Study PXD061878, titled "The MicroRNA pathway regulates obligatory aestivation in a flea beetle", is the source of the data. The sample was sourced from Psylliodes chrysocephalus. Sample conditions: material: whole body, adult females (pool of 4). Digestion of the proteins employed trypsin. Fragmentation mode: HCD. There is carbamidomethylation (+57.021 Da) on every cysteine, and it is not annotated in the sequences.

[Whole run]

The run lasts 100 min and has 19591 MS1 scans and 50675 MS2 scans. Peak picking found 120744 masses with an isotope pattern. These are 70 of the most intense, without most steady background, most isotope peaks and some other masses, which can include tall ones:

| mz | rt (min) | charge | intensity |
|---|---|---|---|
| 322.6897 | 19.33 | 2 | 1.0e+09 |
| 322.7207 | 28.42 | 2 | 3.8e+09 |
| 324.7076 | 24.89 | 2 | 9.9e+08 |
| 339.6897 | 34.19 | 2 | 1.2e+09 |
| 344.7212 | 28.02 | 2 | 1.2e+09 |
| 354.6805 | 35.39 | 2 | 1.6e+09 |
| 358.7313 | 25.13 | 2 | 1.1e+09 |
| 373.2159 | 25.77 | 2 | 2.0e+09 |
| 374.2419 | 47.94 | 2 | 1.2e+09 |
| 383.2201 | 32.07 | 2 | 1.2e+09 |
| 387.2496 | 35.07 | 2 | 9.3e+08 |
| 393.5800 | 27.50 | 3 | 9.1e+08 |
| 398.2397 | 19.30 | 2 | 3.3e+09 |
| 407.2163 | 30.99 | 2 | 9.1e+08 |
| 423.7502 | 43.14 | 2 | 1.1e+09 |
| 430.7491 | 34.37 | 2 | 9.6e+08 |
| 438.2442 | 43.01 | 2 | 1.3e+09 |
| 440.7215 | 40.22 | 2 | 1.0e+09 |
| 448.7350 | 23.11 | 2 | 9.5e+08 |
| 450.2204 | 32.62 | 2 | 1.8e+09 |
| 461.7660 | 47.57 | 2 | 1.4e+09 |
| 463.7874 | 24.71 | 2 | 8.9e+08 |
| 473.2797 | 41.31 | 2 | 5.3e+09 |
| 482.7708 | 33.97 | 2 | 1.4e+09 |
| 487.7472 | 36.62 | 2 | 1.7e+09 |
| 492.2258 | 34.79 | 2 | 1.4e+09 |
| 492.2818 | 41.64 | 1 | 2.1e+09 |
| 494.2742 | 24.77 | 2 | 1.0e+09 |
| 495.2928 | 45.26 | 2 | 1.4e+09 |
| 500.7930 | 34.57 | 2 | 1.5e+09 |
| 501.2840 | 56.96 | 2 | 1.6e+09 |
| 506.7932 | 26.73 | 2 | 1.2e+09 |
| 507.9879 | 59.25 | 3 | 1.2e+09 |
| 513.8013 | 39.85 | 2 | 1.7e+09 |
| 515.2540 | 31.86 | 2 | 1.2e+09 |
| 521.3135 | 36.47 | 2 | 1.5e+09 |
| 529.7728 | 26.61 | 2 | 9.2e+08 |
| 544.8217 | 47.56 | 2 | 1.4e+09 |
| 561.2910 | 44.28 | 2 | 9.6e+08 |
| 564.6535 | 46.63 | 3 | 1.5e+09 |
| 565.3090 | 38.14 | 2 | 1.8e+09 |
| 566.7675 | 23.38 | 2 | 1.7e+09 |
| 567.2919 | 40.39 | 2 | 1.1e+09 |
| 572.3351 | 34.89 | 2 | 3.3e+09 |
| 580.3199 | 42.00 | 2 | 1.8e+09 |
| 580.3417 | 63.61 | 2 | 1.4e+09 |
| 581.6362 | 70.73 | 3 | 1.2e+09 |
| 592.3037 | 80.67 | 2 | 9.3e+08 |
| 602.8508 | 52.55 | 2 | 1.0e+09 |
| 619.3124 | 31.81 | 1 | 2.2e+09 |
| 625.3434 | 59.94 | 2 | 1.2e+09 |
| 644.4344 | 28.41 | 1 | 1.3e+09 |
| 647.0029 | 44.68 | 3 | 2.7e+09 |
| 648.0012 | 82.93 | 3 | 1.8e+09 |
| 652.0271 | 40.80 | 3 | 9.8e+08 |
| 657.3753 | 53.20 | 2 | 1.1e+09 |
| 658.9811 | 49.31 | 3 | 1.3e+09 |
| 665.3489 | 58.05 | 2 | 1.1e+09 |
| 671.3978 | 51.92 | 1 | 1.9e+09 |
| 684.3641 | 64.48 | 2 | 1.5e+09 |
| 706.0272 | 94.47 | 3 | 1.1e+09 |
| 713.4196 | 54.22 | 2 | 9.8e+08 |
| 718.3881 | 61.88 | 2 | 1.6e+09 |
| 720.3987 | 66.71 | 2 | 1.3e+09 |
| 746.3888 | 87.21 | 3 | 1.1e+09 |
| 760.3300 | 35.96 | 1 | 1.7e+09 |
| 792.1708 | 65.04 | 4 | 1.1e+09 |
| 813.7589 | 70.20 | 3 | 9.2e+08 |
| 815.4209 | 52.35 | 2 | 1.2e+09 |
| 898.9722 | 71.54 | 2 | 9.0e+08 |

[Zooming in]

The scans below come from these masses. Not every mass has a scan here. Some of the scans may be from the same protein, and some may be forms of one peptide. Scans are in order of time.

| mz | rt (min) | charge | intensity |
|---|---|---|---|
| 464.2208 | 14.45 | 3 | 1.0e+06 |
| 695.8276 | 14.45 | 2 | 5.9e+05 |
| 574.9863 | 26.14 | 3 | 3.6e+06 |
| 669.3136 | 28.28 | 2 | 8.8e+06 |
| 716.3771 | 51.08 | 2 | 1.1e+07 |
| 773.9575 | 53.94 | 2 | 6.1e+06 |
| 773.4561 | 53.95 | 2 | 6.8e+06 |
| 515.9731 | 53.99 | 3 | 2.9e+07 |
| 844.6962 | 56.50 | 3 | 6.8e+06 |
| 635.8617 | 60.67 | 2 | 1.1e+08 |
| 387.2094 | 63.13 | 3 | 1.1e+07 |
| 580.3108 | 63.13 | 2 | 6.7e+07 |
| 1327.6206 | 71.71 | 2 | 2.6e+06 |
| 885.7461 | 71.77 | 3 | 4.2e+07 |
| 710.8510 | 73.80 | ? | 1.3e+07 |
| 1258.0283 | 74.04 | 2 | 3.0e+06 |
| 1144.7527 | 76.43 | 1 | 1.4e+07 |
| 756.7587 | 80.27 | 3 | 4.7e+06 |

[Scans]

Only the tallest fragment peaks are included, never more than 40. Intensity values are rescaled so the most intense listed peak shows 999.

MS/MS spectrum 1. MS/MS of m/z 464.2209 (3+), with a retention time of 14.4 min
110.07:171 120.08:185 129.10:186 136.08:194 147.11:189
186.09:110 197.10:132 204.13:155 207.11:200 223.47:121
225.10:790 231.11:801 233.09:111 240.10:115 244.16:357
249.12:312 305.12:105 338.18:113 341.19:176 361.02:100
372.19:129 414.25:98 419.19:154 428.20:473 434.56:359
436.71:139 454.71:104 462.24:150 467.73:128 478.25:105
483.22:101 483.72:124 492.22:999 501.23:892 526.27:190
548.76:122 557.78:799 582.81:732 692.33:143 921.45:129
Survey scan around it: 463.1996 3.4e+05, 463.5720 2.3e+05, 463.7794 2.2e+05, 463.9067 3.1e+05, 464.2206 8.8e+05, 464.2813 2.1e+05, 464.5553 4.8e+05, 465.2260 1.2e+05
Rank 1: EFIEQEHHHGK (confident)
Peaks accounted for:
ion	m/z
y8-H2O^2	492.22
y8^2	501.23
y4-NH3^2	231.11
y9^2	557.78
y7-NH3^2	428.20
a2	249.12
y1	147.11
y1-H2O	129.10
F immonium	120.08
y3	341.19
H immonium	110.07
y2	204.13
y7^2	436.71
b3-H2O	372.19
y9-H2O^2	548.76
y4	478.25

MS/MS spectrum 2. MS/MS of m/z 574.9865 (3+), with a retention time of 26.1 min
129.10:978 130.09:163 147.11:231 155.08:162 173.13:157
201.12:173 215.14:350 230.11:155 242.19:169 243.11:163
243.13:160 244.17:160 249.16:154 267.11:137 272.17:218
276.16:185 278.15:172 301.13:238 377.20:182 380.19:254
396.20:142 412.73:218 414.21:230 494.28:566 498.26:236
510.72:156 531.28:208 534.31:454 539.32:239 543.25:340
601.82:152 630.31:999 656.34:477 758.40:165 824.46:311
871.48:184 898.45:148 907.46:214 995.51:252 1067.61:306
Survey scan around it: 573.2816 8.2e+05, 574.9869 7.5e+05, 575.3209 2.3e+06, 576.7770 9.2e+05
Rank 1: IEHYIPVLKPQEEK (confident)
Peaks accounted for:
ion	m/z
y5	630.31
y1-H2O	129.10
y12^3	494.28
b5	656.34
y9^2	534.31
a2	215.14
b4	543.25
y9	1067.61
b3	380.19
internal HY	301.13
y1	147.11
internal HYI	414.21
y2	276.16
y7	871.48
b6^2	377.20
internal LK	242.19
y6	758.40
y1-NH3	130.09
b2	243.13
internal EH	267.11

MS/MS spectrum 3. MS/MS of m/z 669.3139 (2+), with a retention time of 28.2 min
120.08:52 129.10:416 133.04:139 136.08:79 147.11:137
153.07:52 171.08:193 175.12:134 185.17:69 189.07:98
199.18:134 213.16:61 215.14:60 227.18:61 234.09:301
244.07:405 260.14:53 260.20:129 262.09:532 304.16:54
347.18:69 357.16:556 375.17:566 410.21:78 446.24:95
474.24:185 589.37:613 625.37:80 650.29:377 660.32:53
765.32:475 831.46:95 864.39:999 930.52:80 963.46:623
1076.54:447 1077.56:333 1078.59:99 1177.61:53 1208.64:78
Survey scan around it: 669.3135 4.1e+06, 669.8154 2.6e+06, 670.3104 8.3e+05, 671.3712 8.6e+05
Rank 1: CTLVVDSQMER (confident)
Peaks accounted for:
ion	m/z
y7	864.39
y8	963.46
b3	375.17
b3-H2O	357.16
b2	262.09
y6	765.32
y9	1076.54
b2-H2O	244.07
y5	650.29
a2	234.09
b4	474.24
a1	133.04
y1	175.12
a4	446.24
a3	347.18
internal LV-CO	185.17
internal LV	213.16
internal TL	215.14
y2	304.16

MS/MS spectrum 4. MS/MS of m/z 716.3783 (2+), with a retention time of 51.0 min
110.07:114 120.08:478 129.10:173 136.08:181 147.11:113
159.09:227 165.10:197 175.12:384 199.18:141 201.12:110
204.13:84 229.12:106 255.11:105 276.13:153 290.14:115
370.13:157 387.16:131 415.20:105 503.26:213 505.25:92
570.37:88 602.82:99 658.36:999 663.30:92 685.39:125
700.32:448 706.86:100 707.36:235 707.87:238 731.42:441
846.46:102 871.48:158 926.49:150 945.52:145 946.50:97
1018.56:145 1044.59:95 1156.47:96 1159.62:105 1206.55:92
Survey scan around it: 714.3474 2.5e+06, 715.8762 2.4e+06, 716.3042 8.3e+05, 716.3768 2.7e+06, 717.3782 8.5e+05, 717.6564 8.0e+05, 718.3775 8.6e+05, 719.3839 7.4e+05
Rank 1: DRDVVDIIMAQR as its M+1 isotope (confident)
Peaks accounted for:
ion	m/z
y11^2	658.36
b6	700.32
y6	731.42
y1	175.12
prec-NH3^2 isotope	707.87
prec-NH3^2	707.36
b3-NH3	370.13
b8	926.49
y8	945.52
b3	387.16
internal DI-CO	201.12
internal DI	229.12
b2-NH3	255.11
y10	1159.62
y7	846.46
prec-H2O^2	706.86
y9	1044.59
y4	505.25

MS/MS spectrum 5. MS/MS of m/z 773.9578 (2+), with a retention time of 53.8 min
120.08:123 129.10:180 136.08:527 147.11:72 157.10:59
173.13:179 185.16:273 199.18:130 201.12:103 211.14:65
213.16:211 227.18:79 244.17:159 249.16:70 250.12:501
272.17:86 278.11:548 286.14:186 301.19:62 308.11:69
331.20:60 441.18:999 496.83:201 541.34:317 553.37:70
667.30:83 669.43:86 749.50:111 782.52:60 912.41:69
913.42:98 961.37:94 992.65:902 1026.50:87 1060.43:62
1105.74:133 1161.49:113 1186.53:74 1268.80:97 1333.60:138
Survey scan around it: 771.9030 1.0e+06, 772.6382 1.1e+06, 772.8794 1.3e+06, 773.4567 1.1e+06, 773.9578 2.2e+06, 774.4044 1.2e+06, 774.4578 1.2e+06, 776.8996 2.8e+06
Rank 1: NYYLPLLKPLSPK as its M+1 isotope (confident)
Peaks accounted for:
ion	m/z
b3	441.18
y9	992.65
b2	278.11
Y immonium	136.08
a2	250.12
y5	541.34
y9^2	496.83
y1-H2O	129.10
internal LS-CO	173.13
y2	244.17
y10	1105.74
internal LL-CO	199.18
internal LS	201.12
y11	1268.80
y6	669.43
internal LL	227.18
y1	147.11
y10^2	553.37
internal LP	211.14
y7	782.52
y3	331.20

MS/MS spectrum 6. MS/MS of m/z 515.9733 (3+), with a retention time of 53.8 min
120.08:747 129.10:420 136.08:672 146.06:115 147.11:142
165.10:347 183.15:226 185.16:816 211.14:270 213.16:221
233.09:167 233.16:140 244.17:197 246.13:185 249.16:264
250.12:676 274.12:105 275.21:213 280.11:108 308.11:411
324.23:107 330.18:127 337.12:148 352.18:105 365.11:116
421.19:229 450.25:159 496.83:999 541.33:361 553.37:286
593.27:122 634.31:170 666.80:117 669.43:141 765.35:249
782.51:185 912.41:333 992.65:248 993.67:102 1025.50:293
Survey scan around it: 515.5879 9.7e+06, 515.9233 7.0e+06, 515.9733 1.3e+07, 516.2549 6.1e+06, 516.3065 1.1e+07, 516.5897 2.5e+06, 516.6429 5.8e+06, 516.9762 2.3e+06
Rank 1: NYYLPLLKPLSPK (confident)
Peaks accounted for:
ion	m/z
y9^2	496.83
a2	250.12
Y immonium	136.08
y1-H2O	129.10
y5	541.33
y10^2	553.37
y9	992.65
y2	244.17
y7	782.51
y1	147.11
y6	669.43
internal LPL	324.23
Looks chimeric with: VIFCLFMDEDKK (3+, m/z 515.59): b2 213.16, y2 275.21, y5 634.31, y6 765.35, y7 912.41, y8 1025.50

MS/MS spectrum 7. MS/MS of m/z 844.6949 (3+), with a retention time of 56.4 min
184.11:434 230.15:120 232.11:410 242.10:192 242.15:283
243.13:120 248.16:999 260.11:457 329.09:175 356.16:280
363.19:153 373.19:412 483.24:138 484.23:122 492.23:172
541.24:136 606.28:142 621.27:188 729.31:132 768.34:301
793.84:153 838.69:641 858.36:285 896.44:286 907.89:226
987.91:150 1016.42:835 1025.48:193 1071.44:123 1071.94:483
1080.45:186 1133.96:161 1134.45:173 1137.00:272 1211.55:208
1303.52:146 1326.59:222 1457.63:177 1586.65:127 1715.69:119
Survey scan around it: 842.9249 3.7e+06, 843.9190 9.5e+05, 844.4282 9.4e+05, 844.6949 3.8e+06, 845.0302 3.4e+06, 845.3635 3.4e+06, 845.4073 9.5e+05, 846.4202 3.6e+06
Rank 1: QMLQGCVEEMDWEKFEEDTK (confident)
Peaks accounted for:
ion	m/z
y2	248.16
y16^2	1016.42
prec-H2O^3	838.69
y17-NH3^2	1071.94
b2	260.11
b3	373.19
a2	232.11
y6	768.34
y7	896.44
y13^2	858.36
internal LQ	242.15
b3-NH3	356.16
y18^2	1137.00
y14^2	907.89
y10	1326.59
y9	1211.55
y8	1025.48
b2-H2O	242.10
y5	621.27
y17^2	1080.45
y11	1457.63
b18-NH3^2	1134.45
y4	492.23
b18-H2O^2	1133.96
y12^2	793.84
y3	363.19
y15^2	987.91
b11-H2O	1303.52
y9^2	606.28
b4-H2O	483.24
b5-NH3	541.24
y17-H2O^2	1071.44
b4-NH3	484.23
y2-H2O	230.15

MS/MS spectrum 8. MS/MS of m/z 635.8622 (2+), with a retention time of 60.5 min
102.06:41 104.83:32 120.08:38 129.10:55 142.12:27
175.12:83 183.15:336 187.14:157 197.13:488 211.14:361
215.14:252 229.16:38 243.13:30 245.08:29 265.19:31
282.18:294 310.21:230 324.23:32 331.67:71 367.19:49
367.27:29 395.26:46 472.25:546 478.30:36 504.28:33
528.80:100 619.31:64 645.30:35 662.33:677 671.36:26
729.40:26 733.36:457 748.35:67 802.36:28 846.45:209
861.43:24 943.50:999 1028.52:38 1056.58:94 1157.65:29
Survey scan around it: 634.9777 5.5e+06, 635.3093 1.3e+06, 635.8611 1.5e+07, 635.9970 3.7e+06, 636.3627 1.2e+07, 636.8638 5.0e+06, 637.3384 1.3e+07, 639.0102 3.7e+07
Rank 1: ITLPLAPFNER (confident)
Peaks accounted for:
ion	m/z
y8	943.50
y5	662.33
y8^2	472.25
b2-H2O	197.13
y6	733.36
internal LP	211.14
internal LP-CO	183.15
internal PLA	282.18
b2	215.14
b3-H2O	310.21
y7	846.45
a2	187.14
y9^2	528.80
y9	1056.58
y1	175.12
y5^2	331.67
y6^2	367.19
internal LPLA	395.26
E immonium	102.06
F immonium	120.08
y5-NH3	645.30
internal LPL	324.23

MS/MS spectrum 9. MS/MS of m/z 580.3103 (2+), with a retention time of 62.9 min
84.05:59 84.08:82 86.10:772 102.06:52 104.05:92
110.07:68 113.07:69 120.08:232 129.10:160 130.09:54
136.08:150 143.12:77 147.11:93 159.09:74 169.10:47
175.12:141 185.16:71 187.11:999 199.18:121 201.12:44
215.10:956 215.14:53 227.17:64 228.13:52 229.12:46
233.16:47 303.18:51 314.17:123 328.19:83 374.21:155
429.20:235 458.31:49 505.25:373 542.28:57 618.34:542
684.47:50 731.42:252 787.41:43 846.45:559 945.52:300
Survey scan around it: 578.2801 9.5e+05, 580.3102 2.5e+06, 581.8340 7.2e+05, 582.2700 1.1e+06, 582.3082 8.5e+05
Rank 1: DVVDIIMAQR (confident)
Peaks accounted for:
ion	m/z
a2	187.11
b2	215.10
L/I immonium	86.10
y7	846.45
y5	618.34
y4	505.25
y8	945.52
y6	731.42
b4	429.20
y3	374.21
y1	175.12
b3	314.17
internal II-CO	199.18
M immonium	104.05
internal VDI	328.19
internal II	227.17
Q-NH3 immonium	84.05
b5	542.28
y2	303.18
internal DI	229.12
internal DI-CO	201.12

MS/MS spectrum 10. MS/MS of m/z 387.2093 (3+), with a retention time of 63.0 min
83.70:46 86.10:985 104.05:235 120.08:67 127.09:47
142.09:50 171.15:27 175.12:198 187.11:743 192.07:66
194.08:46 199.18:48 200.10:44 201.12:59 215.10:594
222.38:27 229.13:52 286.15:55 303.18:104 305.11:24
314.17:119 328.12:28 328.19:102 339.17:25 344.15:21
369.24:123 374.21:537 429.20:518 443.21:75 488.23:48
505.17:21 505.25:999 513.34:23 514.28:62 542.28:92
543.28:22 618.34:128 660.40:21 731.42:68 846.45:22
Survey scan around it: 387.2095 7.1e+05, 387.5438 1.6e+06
Same neutral mass as scan 9, at another charge and at about the same time. Recurring here: scan 9's b5, y1, y2, y3, y4, y5, y6 and y7.
Rank 1: DVVDIIMAQR (confident)
Peaks accounted for:
ion	m/z
y4	505.25
L/I immonium	86.10
a2	187.11
b2	215.10
y3	374.21
b4	429.20
M immonium	104.05
y1	175.12
y5	618.34
b3	314.17
y2	303.18
internal VDI	328.19
b5	542.28
y6	731.42
y9-NH3^2	514.28
y2-NH3	286.15
y4-NH3	488.23
internal AQ	200.10
y7	846.45

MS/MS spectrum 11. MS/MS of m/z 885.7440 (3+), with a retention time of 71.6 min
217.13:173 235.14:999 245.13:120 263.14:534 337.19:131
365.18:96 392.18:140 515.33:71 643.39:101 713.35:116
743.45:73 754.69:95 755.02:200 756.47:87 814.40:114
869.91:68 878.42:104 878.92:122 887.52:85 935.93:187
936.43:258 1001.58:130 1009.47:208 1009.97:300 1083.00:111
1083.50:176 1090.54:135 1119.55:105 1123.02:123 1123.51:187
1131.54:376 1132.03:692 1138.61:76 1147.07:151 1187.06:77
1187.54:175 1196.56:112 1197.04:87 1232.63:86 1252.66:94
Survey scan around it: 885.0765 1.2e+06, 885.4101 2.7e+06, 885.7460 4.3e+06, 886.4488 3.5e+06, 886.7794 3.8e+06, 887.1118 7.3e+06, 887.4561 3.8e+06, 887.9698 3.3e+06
Rank 1: YVEPFFDENMENHNMLQNILR as its M+2 isotope (confident)
Peaks accounted for:
ion	m/z
a2	235.14
b2	263.14
y18^2	1131.54
y16^2 isotope	1009.97
y15^2 isotope	936.43
y16^2	1009.47
y18^3 isotope	755.02
y15^2	935.93
y18-NH3^2 isotope	1123.51
y17^2 isotope	1083.50
y19-NH3^2	1187.54
b3	392.18
y18-NH3^2	1123.02
y14^2 isotope	878.92
b2-H2O	245.13
y17^2	1083.00
y14^2	878.42
y5	643.39
y18^3	754.69
y10	1252.66
y6	756.47
y7	887.52
y19-H2O^2	1187.06
y9	1138.61
y4	515.33
y14-NH3^2	869.91

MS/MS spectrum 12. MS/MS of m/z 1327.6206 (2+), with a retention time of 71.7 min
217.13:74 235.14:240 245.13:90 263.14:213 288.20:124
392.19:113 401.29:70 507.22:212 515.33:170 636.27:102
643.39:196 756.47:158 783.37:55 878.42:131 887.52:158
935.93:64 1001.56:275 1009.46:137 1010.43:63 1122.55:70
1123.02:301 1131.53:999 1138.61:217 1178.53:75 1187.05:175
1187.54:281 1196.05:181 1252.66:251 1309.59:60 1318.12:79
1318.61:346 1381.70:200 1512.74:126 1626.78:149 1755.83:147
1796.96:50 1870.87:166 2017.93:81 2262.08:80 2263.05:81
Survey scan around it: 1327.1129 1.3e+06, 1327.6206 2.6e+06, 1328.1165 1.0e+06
Rank 1: YVEPFFDENMENHNMLQNILR as its M+1 isotope (confident)
Peaks accounted for:
ion	m/z
y18^2	1131.53
prec-NH3^2	1318.61
y18-NH3^2	1123.02
y19-NH3^2	1187.54
y8	1001.56
y10	1252.66
a2	235.14
y9	1138.61
b2	263.14
internal PFFD	507.22
y11	1381.70
y5	643.39
y19^2	1196.05
y19-H2O^2	1187.05
y4	515.33
y15	1870.87
y7	887.52
y6	756.47
y13	1626.78
y14	1755.83
y16^2	1009.46
y14^2	878.42
y12	1512.74
y2	288.20
b3	392.19
internal PFFDE	636.27
b2-H2O	245.13
y16	2017.93
prec-H2O^2	1318.12
y3	401.29
y15^2	935.93
b6	783.37

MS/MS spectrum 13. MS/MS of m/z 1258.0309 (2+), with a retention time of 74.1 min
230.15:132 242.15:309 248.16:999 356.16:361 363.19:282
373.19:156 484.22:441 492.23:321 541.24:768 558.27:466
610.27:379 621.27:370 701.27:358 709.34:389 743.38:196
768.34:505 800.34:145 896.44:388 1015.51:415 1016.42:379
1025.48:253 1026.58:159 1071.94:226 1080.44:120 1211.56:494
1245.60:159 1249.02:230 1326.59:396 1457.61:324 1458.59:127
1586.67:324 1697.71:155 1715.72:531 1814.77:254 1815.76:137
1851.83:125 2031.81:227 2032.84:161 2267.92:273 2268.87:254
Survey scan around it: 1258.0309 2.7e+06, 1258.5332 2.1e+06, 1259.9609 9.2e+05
Compared with scan 7, this peptide measures about 17.02 Da lighter. Shared peaks include that scan's y6, y7, y8, y9, y10, y11, y16^2 and y17^2.
Rank 1: (pyro)-QMLQGCVEEMDWEKFEEDTK (confident)
Peaks accounted for:
ion	m/z
y2	248.16
b5	541.24
y13	1715.72
y6	768.34
y9	1211.56
b4	484.22
y10	1326.59
y7	896.44
y16^2	1016.42
y5	621.27
b3	356.16
b6	701.27
y11	1457.61
y12	1586.67
y4	492.23
internal LQ	242.15
y3	363.19
y14	1814.77
y8	1025.48
prec-H2O^2	1249.02
y17-NH3^2	1071.94
internal MLQ	373.19
y13-H2O	1697.71
b7	800.34
y2-H2O	230.15
y17^2	1080.44

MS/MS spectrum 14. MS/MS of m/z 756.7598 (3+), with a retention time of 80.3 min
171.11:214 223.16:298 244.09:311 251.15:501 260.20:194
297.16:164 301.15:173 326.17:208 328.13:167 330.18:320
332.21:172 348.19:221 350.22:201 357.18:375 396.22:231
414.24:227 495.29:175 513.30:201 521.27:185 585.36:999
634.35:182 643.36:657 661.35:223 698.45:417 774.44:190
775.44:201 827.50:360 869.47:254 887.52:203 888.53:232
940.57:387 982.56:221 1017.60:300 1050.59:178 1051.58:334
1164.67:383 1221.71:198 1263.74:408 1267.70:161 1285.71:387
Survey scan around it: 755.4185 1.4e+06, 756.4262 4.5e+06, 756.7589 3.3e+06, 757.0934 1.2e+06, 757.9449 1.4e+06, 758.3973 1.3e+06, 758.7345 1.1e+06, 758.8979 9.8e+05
Rank 1: LGGSVVLDQLPTM(ox)LEIPEVIK as its M+1 isotope (confident)
Peaks accounted for:
ion	m/z
y5	585.36
y11^2	643.36
y6	698.45
y11	1285.71
y8	940.57
internal LDQ	357.18
internal DQ	244.09
b9	869.47
b5-H2O	396.22
b5	414.24
b10	982.56
b2	171.11
internal PEV	326.17
b6	513.30
y11-CH4SO	1221.71
y2	260.20
y11-H2O^2	634.35
b6-H2O	495.29
internal GGSV	301.15
b4-H2O	297.16
y11-H2O	1267.70

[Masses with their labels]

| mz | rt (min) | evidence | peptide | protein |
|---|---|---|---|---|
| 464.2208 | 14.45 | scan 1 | EFIEQEHHHGK | Uncharacterized protein (A0A9P0CZT8) |
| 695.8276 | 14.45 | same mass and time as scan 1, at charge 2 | EFIEQEHHHGK | Uncharacterized protein (A0A9P0CZT8) |
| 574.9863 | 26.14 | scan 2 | IEHYIPVLKPQEEK | Uncharacterized protein (A0A9P0CZT8) |
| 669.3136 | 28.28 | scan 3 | CTLVVDSQMER | Uncharacterized protein (A0A9P0CZT8) |
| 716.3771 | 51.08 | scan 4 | DRDVVDIIMAQR as its M+1 isotope | Uncharacterized protein (A0A9P0CZT8) |
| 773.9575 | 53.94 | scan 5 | NYYLPLLKPLSPK as its M+1 isotope | Uncharacterized protein (A0A9P0CZT8) |
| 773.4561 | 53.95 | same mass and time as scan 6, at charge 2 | NYYLPLLKPLSPK | Uncharacterized protein (A0A9P0CZT8) |
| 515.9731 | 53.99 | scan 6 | NYYLPLLKPLSPK | Uncharacterized protein (A0A9P0CZT8) |
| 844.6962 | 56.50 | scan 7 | QMLQGCVEEMDWEKFEEDTK | Uncharacterized protein (A0A9P0CZT8) |
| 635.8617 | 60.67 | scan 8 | ITLPLAPFNER | Uncharacterized protein (A0A9P0CZT8) |
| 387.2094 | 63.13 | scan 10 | DVVDIIMAQR | Uncharacterized protein (A0A9P0CZT8) |
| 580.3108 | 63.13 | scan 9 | DVVDIIMAQR | Uncharacterized protein (A0A9P0CZT8) |
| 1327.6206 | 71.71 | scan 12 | YVEPFFDENMENHNMLQNILR as its M+1 isotope | Uncharacterized protein (A0A9P0CZT8) |
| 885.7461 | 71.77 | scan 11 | YVEPFFDENMENHNMLQNILR as its M+2 isotope | Uncharacterized protein (A0A9P0CZT8) |
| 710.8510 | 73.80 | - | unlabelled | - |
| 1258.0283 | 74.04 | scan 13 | (pyro)-QMLQGCVEEMDWEKFEEDTK | Uncharacterized protein (A0A9P0CZT8) |
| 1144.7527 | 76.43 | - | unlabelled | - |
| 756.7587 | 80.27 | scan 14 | LGGSVVLDQLPTM(ox)LEIPEVIK as its M+1 isotope | Uncharacterized protein (A0A9P0CZT8) |

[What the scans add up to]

- Scans 1, 2, 3, 4, 5, 6, 7, 8, 9, 10, 11, 12, 13 and 14: 10 peptides of Uncharacterized protein (PSYICH_LOCUS10826, A0A9P0CZT8). These scans cover residues 22-34, 52-65, 91-111, 130-140, 144-155, 169-179, 191-201, 245-264 and 298-318 of its 617 residues.